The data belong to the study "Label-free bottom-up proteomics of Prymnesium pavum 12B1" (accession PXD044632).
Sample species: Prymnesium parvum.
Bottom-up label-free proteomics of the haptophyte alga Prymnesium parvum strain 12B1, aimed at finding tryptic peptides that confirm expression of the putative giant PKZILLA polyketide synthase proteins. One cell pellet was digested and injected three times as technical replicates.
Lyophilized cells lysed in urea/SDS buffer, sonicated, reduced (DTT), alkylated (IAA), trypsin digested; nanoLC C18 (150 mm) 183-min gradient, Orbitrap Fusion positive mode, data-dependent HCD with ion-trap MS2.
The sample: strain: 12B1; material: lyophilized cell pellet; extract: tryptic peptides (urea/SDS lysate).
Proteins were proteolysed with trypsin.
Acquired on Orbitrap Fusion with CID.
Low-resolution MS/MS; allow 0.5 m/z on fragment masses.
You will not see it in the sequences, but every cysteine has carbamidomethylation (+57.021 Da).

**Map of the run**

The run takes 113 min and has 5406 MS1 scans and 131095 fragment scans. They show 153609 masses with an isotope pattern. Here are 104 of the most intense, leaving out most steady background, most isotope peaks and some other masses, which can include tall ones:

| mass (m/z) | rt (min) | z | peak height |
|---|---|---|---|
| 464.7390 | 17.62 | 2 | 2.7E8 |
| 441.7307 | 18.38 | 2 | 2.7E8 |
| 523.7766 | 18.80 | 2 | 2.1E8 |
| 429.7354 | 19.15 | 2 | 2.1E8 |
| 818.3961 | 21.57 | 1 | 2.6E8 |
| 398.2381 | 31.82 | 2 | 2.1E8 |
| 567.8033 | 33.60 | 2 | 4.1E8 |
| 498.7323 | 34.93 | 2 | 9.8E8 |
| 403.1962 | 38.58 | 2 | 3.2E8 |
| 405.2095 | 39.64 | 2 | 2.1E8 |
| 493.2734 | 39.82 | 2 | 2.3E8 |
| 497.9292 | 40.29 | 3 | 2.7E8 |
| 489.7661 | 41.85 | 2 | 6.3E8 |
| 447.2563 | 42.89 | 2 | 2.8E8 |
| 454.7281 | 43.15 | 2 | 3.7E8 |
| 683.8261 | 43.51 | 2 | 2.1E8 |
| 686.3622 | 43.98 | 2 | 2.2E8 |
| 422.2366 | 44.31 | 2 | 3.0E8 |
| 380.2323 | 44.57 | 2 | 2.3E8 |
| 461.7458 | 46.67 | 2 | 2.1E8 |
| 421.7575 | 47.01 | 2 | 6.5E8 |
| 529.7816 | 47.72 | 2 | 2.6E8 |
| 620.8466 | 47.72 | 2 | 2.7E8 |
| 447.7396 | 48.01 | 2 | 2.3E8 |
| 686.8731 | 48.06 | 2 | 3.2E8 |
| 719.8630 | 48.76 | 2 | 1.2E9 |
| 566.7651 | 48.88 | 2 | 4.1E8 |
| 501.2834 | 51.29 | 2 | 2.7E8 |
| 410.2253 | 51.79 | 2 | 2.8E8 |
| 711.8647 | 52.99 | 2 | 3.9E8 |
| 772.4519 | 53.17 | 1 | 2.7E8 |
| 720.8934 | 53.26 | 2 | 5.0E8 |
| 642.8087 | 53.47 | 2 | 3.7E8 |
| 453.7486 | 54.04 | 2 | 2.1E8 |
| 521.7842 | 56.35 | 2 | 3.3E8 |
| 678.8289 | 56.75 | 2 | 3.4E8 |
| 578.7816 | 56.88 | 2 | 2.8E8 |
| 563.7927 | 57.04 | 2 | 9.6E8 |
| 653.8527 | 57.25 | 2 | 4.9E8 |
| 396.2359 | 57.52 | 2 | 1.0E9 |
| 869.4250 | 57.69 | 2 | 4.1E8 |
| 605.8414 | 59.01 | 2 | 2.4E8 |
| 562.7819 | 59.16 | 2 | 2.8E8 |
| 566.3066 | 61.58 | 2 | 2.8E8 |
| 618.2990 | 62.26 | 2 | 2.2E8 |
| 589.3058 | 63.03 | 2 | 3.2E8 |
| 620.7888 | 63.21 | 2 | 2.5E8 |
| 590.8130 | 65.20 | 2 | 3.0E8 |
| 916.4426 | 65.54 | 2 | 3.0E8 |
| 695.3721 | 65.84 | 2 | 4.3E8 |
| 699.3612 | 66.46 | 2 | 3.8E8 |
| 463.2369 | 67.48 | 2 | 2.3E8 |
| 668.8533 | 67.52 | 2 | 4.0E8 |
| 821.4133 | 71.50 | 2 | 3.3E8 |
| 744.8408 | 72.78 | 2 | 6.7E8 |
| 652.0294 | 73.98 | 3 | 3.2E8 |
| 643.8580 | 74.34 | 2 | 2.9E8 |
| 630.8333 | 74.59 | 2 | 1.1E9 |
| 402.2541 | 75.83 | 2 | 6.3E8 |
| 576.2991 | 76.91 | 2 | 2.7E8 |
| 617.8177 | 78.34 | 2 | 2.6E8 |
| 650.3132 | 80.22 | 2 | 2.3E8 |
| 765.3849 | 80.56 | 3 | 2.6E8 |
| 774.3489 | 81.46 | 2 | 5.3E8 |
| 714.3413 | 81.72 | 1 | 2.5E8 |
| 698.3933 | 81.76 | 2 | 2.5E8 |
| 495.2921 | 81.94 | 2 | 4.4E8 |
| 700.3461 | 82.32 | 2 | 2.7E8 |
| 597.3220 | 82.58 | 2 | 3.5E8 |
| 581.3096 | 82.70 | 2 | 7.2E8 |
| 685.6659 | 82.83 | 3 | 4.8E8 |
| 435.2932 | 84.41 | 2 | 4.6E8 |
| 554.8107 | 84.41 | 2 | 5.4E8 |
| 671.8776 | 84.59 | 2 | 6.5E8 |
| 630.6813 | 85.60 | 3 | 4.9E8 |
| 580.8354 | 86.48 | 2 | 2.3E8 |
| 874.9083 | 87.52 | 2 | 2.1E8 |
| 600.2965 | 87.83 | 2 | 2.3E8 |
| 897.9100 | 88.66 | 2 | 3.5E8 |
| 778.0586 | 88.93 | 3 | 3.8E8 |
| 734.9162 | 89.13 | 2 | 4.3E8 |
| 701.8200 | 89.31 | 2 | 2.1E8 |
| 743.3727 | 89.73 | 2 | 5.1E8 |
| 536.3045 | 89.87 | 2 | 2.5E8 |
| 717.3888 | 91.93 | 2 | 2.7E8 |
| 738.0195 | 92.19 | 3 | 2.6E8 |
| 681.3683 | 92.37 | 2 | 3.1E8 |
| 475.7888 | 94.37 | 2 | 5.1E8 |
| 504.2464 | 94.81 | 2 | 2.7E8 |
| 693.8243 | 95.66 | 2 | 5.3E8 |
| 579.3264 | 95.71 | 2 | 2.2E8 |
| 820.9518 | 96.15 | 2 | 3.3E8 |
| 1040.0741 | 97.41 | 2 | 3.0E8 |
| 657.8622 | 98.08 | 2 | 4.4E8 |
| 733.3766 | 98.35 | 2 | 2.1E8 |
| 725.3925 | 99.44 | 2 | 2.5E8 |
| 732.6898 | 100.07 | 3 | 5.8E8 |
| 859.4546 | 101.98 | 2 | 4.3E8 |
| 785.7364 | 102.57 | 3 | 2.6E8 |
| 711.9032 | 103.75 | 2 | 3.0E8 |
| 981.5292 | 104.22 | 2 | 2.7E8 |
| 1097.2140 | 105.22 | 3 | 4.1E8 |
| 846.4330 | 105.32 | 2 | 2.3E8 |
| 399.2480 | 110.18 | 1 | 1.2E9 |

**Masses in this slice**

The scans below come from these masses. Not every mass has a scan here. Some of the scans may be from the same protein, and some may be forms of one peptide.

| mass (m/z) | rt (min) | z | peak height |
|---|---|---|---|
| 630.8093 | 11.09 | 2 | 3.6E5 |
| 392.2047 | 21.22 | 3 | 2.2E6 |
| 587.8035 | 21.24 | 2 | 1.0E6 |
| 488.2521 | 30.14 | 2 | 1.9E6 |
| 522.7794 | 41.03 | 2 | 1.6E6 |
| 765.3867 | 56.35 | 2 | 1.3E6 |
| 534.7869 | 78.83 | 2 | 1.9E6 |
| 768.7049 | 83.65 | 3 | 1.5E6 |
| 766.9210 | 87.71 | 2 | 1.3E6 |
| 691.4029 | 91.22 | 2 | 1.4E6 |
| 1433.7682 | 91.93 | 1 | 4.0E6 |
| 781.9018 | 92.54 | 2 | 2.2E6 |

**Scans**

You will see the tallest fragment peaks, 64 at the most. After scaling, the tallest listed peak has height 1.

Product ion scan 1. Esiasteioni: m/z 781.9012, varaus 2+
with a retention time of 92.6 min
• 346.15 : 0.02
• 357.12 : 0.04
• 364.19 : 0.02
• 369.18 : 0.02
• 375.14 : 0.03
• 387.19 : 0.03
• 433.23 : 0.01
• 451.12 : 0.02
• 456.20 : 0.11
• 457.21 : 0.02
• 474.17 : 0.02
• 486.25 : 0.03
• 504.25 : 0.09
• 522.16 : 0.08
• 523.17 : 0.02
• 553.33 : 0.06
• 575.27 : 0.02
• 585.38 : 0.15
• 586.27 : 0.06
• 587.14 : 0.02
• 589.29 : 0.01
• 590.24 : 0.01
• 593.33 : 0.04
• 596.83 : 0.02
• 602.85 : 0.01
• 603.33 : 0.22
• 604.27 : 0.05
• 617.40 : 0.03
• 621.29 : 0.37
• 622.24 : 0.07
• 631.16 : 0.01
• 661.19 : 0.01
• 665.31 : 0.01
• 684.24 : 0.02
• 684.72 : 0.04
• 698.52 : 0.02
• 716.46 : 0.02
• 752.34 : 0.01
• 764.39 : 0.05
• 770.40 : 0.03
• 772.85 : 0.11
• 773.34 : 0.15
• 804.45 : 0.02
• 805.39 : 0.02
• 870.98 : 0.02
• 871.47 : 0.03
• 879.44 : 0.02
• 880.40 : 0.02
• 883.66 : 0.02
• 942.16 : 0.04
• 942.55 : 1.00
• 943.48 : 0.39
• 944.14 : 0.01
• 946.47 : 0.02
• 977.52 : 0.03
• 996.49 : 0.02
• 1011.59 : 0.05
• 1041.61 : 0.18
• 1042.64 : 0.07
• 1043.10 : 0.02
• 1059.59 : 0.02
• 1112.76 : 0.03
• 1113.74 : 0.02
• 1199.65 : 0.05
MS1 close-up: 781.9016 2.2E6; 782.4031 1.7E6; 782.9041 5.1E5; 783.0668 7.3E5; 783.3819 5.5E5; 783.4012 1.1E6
Rank 1: FSESAVPEVIELSR
Conf.: 0.99
Other possibilities: none
Ion assignments: 375.14 y3 | 451.12 b4 | 486.25 y4-H2O | 504.25 y4 or b5-H2O | 522.16 b5 | 523.17 b5 13C | 593.33 a6 | 603.33 b6-H2O | 617.40 y5 | 621.29 b6 | 622.24 b6 13C | 716.46 y6 | 772.85 parent-H2O 2+ | 942.55 y8 | 943.48 y8 13C | 946.47 b9 | 1041.61 y9 | 1042.64 y9 13C | 1059.59 b10 | 1112.76 y10 | 1113.74 y10 13C | 1199.65 y11

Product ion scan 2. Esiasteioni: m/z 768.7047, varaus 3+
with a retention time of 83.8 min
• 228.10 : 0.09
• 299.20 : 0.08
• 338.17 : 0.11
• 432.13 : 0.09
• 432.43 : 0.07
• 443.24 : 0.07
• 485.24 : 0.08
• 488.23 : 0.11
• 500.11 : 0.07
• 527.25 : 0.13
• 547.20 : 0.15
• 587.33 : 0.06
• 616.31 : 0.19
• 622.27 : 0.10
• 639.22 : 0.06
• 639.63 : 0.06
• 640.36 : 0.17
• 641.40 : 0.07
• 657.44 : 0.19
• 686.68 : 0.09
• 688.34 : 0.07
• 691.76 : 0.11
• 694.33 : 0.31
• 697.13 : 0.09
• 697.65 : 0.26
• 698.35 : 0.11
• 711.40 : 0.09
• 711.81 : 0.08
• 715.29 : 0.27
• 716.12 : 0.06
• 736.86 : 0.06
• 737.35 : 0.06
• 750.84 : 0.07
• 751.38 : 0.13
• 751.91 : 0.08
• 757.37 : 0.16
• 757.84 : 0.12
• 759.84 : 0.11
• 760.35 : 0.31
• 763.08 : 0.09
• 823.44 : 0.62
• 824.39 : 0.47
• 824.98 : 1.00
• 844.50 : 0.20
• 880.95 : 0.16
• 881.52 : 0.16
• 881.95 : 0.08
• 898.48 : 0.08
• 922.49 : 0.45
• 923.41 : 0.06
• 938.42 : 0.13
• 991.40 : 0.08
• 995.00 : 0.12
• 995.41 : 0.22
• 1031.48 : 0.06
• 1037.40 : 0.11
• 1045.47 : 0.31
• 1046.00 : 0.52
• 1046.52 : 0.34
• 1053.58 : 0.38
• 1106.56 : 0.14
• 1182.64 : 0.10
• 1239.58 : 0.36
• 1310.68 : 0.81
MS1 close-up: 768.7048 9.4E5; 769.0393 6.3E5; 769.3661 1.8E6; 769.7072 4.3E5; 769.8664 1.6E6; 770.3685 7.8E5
Rank 1: TLTNNLPEVEHPDTIYEYR
Conf.: 0.90
Other possibilities: none
Ion assignments: 338.17 y2 | 527.25 b5-NH3 | 547.20 b10-H2O 2+ | 616.31 b11-NH3 2+ or b11-H2O 2+ | 639.22 b6-H2O | 640.36 b6-NH3 | 641.40 b6-NH3 13C | 657.44 b6 | 697.65 y17 3+ | 711.40 y11 2+ | 737.35 b7-NH3 | 763.08 parent-H2O 3+ | 844.50 y6 | 880.95 y14 2+ | 938.42 y15 2+ | 995.41 y16 2+ | 1045.47 y17 2+

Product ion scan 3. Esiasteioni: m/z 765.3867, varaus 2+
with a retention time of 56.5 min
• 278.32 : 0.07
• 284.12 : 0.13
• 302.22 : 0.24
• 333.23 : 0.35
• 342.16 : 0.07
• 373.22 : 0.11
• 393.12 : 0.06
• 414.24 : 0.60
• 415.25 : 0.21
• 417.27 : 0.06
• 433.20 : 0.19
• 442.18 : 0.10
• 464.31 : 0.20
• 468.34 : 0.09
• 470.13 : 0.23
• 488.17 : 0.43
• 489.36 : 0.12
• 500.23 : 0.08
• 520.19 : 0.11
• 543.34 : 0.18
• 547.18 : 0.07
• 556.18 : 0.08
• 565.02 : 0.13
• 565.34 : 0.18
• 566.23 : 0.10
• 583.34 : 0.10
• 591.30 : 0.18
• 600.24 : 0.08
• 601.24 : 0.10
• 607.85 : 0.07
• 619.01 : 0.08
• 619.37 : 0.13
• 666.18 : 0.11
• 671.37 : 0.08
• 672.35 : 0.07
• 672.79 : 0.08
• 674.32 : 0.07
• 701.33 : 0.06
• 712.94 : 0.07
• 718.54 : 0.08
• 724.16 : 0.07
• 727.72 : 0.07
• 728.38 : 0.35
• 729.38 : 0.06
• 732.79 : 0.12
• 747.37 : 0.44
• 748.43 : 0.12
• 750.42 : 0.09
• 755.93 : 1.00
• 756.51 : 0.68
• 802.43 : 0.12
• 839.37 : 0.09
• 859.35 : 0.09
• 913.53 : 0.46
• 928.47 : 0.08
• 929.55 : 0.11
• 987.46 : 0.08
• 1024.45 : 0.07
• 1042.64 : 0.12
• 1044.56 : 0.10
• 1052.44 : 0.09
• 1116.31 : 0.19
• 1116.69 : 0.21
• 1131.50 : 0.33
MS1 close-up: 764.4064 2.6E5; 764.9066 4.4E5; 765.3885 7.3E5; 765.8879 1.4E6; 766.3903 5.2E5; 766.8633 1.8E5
Rank 1: VVSISMGQGQEPAAR
Conf.: 0.99
Other possibilities: none
Ion assignments: 414.24 y4 | 415.25 y4 13C | 468.34 b5-H2O | 543.34 y5 | 671.37 y6 | 674.32 b7 | 728.38 y7 | 729.38 y7 13C | 755.93 parent-H2O 2+ | 802.43 b8 | 839.37 y8-NH3 | 859.35 b9 | 913.53 y9 | 987.46 b10 | 1044.56 y10 | 1116.69 b11 | 1131.50 y11

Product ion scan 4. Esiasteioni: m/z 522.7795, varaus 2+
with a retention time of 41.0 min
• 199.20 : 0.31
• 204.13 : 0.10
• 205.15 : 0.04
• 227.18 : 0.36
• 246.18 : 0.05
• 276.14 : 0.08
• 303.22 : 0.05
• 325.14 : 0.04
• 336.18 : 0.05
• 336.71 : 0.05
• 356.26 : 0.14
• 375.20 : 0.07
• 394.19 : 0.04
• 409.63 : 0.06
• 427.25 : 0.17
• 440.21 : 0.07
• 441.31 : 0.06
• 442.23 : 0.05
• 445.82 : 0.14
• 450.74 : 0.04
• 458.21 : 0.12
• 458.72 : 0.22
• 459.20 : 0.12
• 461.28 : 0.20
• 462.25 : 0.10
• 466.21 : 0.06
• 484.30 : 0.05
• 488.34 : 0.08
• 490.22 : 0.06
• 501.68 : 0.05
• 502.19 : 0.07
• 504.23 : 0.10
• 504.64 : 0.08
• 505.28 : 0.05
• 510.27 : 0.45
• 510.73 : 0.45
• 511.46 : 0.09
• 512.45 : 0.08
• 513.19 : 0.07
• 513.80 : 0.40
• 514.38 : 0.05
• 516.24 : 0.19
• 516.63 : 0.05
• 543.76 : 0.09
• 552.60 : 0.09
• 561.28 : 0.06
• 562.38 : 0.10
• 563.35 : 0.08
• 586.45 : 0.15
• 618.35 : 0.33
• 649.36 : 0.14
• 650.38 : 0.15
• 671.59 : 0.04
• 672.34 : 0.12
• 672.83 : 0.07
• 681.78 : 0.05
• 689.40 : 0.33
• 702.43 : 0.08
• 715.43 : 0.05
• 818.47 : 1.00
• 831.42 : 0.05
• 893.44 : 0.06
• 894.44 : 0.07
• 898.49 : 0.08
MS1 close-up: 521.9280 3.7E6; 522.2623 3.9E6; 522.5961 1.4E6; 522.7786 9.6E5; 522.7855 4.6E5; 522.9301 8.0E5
Rank 1: LLEAGADVEK
Conf.: 0.99
Other possibilities: none
Ion assignments: 199.20 a2 | 227.18 b2 | 276.14 y2 | 356.26 b3 | 375.20 y3 | 427.25 b4 | 484.30 b5 | 490.22 y4 | 513.80 parent-H2O 2+ | 561.28 y5 | 618.35 y6 | 672.34 y7-NH3 | 689.40 y7 | 818.47 y8 | 898.49 b9

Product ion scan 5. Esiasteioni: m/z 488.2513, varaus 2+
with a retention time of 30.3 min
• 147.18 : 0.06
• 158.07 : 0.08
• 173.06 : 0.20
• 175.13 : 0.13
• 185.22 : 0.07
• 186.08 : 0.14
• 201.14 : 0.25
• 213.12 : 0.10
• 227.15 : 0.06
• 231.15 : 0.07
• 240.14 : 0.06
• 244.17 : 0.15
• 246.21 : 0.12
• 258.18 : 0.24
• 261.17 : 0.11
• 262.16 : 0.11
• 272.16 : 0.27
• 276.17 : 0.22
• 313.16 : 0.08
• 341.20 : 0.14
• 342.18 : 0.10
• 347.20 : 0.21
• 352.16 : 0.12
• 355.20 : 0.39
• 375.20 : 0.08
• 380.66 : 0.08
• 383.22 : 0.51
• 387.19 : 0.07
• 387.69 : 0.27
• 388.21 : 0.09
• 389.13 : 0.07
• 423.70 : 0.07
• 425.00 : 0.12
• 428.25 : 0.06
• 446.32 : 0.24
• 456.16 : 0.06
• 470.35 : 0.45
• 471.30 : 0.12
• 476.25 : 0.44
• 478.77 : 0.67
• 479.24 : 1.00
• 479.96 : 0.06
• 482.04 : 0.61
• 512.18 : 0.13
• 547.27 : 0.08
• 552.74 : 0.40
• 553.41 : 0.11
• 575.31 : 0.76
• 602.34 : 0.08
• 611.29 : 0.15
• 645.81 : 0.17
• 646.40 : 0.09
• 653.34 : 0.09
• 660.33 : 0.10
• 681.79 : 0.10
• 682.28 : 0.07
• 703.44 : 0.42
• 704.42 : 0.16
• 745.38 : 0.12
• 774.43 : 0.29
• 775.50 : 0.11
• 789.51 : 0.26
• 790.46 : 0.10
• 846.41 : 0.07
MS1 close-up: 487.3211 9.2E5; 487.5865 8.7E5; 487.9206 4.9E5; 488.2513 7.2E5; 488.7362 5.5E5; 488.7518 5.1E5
Rank 1: ETGIEVAEK
Conf.: 0.98
Other possibilities: none
Ion assignments: 147.18 y1 | 213.12 b2-H2O | 231.15 b2 | 258.18 y2-H2O | 276.17 y2 | 347.20 y3 | 383.22 b4-H2O | 423.70 y8 2+ | 428.25 y4-H2O | 446.32 y4 | 479.24 parent-H2O 2+ | 512.18 b5-H2O | 575.31 y5 | 611.29 b6-H2O | 682.28 b7-H2O | 745.38 y7 | 846.41 y8

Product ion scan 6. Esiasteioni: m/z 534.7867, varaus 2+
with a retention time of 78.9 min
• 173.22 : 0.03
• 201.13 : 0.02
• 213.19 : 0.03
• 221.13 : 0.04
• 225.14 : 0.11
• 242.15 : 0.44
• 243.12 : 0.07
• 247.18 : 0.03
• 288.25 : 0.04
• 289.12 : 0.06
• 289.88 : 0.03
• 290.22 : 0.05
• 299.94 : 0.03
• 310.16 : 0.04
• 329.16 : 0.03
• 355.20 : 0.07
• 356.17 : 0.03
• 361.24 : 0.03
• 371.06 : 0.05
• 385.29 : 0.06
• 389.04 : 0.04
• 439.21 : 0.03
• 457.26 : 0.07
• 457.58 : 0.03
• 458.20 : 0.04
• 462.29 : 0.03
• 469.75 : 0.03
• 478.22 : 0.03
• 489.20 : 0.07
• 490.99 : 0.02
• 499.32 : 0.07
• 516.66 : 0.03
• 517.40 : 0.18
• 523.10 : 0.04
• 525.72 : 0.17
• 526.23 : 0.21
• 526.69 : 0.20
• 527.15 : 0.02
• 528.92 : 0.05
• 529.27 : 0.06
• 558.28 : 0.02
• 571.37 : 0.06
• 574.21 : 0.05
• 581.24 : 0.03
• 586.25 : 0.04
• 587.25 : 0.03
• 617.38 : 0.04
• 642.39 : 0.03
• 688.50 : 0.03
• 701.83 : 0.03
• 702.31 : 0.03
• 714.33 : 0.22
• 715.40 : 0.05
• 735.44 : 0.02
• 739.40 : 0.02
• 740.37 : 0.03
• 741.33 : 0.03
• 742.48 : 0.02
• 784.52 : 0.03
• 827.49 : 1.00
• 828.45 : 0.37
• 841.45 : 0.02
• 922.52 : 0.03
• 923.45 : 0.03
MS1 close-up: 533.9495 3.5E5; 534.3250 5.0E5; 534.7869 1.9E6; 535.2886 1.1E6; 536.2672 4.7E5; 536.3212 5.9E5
Rank 1: LQLQEFYK
Conf.: 0.99
Other possibilities: none
Ion assignments: 225.14 b2-NH3 | 242.15 b2 | 310.16 y2 | 355.20 b3 | 439.21 y3-H2O | 457.26 y3 | 525.72 parent-H2O 2+ | 526.69 parent-NH3 2+ | 586.25 y4 | 714.33 y5 | 715.40 y5 13C | 741.33 b6-H2O | 827.49 y6 | 828.45 y6 13C | 922.52 b7

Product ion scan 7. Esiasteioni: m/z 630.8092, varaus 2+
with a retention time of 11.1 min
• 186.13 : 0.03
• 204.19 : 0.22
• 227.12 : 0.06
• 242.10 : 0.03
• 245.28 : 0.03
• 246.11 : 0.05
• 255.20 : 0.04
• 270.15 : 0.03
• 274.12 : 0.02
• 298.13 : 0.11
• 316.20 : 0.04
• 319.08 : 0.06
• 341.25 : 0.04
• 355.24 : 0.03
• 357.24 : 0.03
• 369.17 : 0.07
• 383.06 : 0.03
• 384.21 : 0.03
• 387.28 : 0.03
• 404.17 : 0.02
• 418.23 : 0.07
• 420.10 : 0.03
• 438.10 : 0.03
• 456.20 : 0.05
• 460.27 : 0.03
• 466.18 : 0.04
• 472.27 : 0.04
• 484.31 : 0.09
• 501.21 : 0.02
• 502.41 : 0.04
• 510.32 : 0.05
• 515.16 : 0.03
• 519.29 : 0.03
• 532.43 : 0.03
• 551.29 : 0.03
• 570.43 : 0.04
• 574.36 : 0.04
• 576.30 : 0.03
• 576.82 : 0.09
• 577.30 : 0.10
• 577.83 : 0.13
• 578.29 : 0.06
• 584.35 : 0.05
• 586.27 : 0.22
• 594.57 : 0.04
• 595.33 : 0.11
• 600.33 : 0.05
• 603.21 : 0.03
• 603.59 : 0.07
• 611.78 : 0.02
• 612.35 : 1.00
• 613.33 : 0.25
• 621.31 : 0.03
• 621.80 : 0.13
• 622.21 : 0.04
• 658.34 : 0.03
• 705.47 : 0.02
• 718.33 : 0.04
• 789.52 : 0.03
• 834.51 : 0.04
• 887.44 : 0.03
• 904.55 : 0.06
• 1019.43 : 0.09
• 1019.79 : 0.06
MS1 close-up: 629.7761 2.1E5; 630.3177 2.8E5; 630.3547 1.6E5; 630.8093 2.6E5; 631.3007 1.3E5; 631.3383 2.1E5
Rank 1: LQDDADATQKR
Conf.: 0.99
Other possibilities: none
Ion assignments: 357.24 b3 | 472.27 b4 | 532.43 y4 | 603.59 y5 | 621.80 parent-H2O 2+ | 658.34 b6 | 789.52 y7 | 904.55 y8 | 1019.43 y9

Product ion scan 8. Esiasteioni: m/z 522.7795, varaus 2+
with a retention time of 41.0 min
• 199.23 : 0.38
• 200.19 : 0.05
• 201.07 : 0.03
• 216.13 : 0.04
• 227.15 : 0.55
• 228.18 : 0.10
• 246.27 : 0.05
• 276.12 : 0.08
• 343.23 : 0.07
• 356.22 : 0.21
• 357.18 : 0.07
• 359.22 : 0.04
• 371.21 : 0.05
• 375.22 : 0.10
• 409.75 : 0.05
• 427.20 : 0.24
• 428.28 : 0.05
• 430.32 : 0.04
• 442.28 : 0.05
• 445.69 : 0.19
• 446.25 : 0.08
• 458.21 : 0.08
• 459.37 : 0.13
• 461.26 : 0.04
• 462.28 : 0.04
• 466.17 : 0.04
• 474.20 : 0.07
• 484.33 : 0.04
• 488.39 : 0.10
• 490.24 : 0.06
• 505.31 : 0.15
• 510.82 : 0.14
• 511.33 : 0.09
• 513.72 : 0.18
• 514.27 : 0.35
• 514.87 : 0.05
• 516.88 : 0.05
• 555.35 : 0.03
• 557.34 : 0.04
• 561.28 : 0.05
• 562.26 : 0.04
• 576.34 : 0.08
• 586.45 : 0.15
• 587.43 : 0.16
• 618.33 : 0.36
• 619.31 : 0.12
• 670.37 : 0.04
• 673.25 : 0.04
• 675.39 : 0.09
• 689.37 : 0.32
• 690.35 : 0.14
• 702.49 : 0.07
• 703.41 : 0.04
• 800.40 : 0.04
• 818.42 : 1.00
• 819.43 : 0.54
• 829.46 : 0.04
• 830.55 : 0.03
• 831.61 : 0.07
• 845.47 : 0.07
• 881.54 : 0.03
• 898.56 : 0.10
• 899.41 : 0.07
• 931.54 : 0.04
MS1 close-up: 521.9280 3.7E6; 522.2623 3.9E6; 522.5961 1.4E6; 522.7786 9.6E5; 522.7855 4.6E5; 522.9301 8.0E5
Same precursor as scan 4 and at about the same time. The peaks in common include scan 4's b9, y2, y3, y4, y5, y6, y7 and y8.
Rank 1: LLEAGADVEK
Conf.: 0.99
Other possibilities: none
Ion assignments: 199.23 a2 | 227.15 b2 | 276.12 y2 | 356.22 b3 | 375.22 y3 | 409.75 y8 2+ | 427.20 b4 | 428.28 b4 13C | 484.33 b5 | 490.24 y4 | 514.27 parent-H2O 2+ | 555.35 b6 | 561.28 y5 | 618.33 y6 | 619.31 y6 13C | 670.37 b7 | 689.37 y7 | 690.35 y7 13C | 800.40 y8-H2O | 818.42 y8 | 819.43 y8 13C | 898.56 b9 | 899.41 b9 13C | 931.54 y9

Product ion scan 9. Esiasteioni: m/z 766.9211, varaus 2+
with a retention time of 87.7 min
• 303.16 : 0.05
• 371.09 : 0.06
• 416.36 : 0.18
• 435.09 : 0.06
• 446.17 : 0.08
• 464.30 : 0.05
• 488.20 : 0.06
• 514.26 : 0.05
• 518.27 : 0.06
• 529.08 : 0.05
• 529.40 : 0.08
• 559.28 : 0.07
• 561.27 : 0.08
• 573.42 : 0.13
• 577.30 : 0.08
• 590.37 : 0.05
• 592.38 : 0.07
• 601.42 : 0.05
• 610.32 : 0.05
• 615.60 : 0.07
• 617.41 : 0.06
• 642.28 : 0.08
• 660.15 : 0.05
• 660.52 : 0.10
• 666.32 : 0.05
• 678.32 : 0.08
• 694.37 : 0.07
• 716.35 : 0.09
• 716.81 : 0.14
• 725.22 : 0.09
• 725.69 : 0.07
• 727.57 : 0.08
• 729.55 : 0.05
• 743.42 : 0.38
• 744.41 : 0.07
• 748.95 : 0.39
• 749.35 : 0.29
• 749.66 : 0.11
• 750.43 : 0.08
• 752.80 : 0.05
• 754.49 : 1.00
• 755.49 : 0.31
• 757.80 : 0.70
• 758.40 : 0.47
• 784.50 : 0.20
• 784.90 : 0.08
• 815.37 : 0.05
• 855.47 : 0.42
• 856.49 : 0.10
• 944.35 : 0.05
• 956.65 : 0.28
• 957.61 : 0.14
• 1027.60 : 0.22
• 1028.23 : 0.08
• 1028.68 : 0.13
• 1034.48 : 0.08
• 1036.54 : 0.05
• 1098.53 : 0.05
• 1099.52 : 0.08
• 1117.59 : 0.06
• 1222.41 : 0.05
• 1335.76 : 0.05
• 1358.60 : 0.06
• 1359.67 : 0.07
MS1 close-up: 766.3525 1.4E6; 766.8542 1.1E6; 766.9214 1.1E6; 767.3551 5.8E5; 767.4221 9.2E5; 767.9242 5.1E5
Rank 1: LSFSAATTPQILQR
Conf.: 0.99
Other possibilities: none
Ion assignments: 303.16 y2 | 416.36 y3 | 435.09 b4 | 488.20 b5-H2O | 529.40 y4 | 559.28 b6-H2O | 577.30 b6 | 678.32 b7 | 754.49 y6 | 755.49 y6 13C | 757.80 parent-H2O 2+ | 855.47 y7 | 856.49 y7 13C | 956.65 y8 | 957.61 y8 13C | 1027.60 y9 | 1099.52 b11-H2O | 1117.59 b11 | 1358.60 b13

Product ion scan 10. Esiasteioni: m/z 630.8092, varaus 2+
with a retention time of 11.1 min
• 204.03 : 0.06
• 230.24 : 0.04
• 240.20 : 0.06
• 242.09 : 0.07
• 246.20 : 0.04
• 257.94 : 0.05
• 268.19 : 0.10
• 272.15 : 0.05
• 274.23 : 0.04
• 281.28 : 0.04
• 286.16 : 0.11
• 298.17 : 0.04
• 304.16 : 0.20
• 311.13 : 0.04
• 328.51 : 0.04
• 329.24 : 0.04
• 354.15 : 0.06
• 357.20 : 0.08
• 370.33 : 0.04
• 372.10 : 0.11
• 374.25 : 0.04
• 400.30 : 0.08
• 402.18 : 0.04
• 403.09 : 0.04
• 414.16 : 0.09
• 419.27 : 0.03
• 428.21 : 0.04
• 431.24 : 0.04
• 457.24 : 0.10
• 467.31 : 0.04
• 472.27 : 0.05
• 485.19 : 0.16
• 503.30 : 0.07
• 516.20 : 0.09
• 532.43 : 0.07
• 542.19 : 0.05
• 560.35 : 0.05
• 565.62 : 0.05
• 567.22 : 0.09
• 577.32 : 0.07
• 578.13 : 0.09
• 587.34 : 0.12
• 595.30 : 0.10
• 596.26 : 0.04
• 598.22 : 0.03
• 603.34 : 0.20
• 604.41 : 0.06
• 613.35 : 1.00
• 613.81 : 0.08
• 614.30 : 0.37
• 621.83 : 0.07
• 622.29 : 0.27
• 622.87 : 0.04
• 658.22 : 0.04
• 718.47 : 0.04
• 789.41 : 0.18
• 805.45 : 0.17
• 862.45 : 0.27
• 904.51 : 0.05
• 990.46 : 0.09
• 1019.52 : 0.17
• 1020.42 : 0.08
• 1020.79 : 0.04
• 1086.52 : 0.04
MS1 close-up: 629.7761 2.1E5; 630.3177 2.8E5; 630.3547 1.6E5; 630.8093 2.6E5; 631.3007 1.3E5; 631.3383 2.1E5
Same precursor as scan 7 and at about the same time. The peaks in common include that scan's b3, b4, b6, y4, y5, y7, y8 and y9.
Rank 1: LQDDADATQKR
Conf.: 0.99
Other possibilities: none
Ion assignments: 242.09 b2 | 286.16 y2-NH3 | 329.24 a3 | 357.20 b3 | 414.16 y3-NH3 | 431.24 y3 | 472.27 b4 | 532.43 y4 | 603.34 y5 | 604.41 y5 13C | 621.83 parent-H2O 2+ | 658.22 b6 | 718.47 y6 | 789.41 y7 | 904.51 y8 | 1019.52 y9 | 1020.42 y9 13C | 1086.52 b10

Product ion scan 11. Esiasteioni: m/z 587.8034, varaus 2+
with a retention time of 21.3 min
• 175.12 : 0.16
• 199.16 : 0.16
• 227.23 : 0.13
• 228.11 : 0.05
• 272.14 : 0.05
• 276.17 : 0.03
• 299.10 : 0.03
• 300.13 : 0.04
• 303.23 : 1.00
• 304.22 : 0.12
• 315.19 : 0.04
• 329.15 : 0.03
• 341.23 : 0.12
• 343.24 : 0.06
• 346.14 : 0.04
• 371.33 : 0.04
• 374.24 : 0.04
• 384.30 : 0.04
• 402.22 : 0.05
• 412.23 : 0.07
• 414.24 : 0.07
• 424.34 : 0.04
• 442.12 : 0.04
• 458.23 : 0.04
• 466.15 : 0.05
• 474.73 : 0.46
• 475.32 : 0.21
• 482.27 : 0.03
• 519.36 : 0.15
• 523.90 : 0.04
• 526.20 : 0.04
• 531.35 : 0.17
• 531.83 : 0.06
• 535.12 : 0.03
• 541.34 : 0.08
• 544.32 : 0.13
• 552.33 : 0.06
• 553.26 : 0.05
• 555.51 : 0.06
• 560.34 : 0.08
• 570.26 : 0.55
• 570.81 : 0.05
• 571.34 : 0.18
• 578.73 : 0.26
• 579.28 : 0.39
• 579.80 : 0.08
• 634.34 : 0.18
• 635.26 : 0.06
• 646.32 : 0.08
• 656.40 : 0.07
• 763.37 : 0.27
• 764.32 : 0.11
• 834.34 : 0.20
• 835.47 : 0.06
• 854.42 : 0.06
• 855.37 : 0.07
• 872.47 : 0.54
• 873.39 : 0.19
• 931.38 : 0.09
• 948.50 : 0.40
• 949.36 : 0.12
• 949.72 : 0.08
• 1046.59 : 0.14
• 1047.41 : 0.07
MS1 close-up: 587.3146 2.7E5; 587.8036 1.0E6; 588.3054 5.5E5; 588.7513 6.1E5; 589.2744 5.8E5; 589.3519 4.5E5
Rank 1: LLNAEDTDKR
Conf.: 0.99
Other possibilities: none
Ion assignments: 175.12 y1 | 199.16 a2 | 227.23 b2 | 303.23 y2 | 341.23 b3 | 384.30 a4 | 412.23 b4 | 474.73 y8 2+ | 519.36 y4 | 531.35 y9 2+ | 541.34 b5 | 579.28 parent-H2O 2+ | 634.34 y5 | 635.26 y5 13C | 656.40 b6 | 763.37 y6 | 764.32 y6 13C | 834.34 y7 | 835.47 y7 13C | 854.42 b8-H2O | 855.37 b8-NH3 | 872.47 b8 | 873.39 b8 13C | 931.38 y8-NH3 | 948.50 y8 | 949.36 y8 13C

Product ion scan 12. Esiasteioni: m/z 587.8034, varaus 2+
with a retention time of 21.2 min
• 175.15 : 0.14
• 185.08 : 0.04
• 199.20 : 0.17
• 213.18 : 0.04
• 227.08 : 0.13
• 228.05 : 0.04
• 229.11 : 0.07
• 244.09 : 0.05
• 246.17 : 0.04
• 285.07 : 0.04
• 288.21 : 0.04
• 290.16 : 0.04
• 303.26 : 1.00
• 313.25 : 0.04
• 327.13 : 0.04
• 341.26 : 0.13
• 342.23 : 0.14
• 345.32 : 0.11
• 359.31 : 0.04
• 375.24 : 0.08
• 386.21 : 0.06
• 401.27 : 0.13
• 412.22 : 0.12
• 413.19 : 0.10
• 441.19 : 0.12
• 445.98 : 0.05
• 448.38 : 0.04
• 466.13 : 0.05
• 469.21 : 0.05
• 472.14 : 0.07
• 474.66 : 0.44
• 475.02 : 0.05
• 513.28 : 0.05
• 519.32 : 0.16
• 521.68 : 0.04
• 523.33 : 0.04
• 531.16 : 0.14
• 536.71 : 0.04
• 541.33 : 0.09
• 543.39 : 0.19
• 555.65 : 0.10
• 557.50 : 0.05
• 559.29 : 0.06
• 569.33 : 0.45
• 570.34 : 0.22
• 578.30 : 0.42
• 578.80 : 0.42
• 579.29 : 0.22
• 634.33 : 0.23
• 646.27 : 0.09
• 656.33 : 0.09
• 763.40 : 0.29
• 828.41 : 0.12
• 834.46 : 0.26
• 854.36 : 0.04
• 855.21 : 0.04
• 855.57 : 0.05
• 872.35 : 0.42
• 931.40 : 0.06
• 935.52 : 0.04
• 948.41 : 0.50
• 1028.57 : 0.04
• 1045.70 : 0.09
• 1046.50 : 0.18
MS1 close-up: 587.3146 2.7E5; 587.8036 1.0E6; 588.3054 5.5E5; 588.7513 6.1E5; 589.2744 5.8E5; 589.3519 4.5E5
Same precursor as scan 11 and at about the same time. Shared peaks include that scan's y1, y2, y4, y5, y6, y7, y8 and y8 2+.
Rank 1: LLNAEDTDKR
Conf.: 0.99
Other possibilities: none
Ion assignments: 175.15 y1 | 199.20 a2 | 227.08 b2 | 303.26 y2 | 313.25 a3 | 341.26 b3 | 401.27 y3-NH3 | 412.22 b4 | 474.66 y8 2+ | 513.28 a5 | 519.32 y4 | 523.33 b5-H2O | 541.33 b5 | 578.80 parent-H2O 2+ | 634.33 y5 | 656.33 b6 | 763.40 y6 | 834.46 y7 | 854.36 b8-H2O | 872.35 b8 | 931.40 y8-NH3 | 948.41 y8

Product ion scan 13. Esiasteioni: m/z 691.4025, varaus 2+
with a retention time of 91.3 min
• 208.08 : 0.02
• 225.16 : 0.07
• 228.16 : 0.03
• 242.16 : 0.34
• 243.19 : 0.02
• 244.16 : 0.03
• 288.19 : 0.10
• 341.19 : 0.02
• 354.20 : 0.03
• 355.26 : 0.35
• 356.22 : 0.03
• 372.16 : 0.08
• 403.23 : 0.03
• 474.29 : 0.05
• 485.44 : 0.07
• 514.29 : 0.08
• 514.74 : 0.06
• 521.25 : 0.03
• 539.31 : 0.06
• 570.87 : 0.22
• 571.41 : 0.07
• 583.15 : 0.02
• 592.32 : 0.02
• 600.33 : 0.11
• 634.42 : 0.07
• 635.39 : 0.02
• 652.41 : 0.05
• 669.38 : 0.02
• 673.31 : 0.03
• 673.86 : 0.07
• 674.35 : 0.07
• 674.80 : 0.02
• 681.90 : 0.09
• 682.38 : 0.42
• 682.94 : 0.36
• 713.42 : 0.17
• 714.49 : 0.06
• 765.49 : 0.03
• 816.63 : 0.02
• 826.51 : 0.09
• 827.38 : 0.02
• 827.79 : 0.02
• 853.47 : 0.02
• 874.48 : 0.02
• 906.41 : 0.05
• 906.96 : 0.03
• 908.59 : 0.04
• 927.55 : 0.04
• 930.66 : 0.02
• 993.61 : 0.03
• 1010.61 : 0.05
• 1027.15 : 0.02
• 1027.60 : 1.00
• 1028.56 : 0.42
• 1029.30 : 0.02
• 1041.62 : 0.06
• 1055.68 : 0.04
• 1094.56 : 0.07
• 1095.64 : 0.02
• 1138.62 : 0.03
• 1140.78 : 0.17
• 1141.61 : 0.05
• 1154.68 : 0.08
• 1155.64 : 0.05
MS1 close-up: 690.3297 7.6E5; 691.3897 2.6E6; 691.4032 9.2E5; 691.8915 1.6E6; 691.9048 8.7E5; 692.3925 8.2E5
Rank 1: QVLNTILDIQPK
Conf.: 0.95
Other possibilities: none
Ion assignments: 228.16 b2 | 244.16 y2 | 341.19 b3 | 354.20 y3-H2O | 355.26 y3-NH3 | 356.22 y3-NH3 13C | 372.16 y3 | 485.44 y4 | 539.31 b5-NH3 | 600.33 y5 | 652.41 b6-NH3 | 669.38 b6 | 682.38 parent-H2O 2+ | 713.42 y6 | 714.49 y6 13C | 765.49 b7-NH3 | 826.51 y7 | 827.38 y7 13C | 927.55 y8 | 993.61 b9-NH3 | 1010.61 b9 | 1041.62 y9 | 1138.62 b10 | 1154.68 y10 | 1155.64 y10 13C

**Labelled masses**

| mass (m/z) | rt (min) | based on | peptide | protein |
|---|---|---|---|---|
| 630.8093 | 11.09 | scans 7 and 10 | LQDDADATQKR | AAA+ ATPase domain-containing protein (A0AB34KE80) |
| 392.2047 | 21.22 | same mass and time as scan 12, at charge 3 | LLNAEDTDKR | AAA+ ATPase domain-containing protein (A0AB34KE80) |
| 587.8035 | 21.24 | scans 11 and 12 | LLNAEDTDKR | AAA+ ATPase domain-containing protein (A0AB34KE80) |
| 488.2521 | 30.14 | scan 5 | ETGIEVAEK | AAA+ ATPase domain-containing protein (A0AB34KE80) |
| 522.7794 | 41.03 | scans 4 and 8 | LLEAGADVEK | AAA+ ATPase domain-containing protein (A0AB34KE80) |
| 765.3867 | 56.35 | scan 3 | VVSISMGQGQEPAAR | AAA+ ATPase domain-containing protein (A0AB34KE80) |
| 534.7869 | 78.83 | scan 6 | LQLQEFYK | AAA+ ATPase domain-containing protein (A0AB34KE80) |
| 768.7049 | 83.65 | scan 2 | TLTNNLPEVEHPDTIYEYR | AAA+ ATPase domain-containing protein (A0AB34KE80) |
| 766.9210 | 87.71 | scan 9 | LSFSAATTPQILQR | AAA+ ATPase domain-containing protein (A0AB34KE80) |
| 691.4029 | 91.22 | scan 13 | QVLNTILDIQPK | AAA+ ATPase domain-containing protein (A0AB34KE80) |
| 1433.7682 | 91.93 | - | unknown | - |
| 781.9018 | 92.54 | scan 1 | FSESAVPEVIELSR | AAA+ ATPase domain-containing protein (A0AB34KE80) |

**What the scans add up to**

- Scans 1, 2, 3, 4, 5, 6, 7, 8, 9, 10, 11, 12 and 13: 10 peptides of AAA+ ATPase domain-containing protein (AB1Y20_001654, A0AB34KE80). These scans cover residues 2368-2386, 2475-2488, 2607-2620, 3073-3082, 3344-3354, 3411-3418, 3660-3678, 3940-3954 and 4205-4216 of its 4505 residues.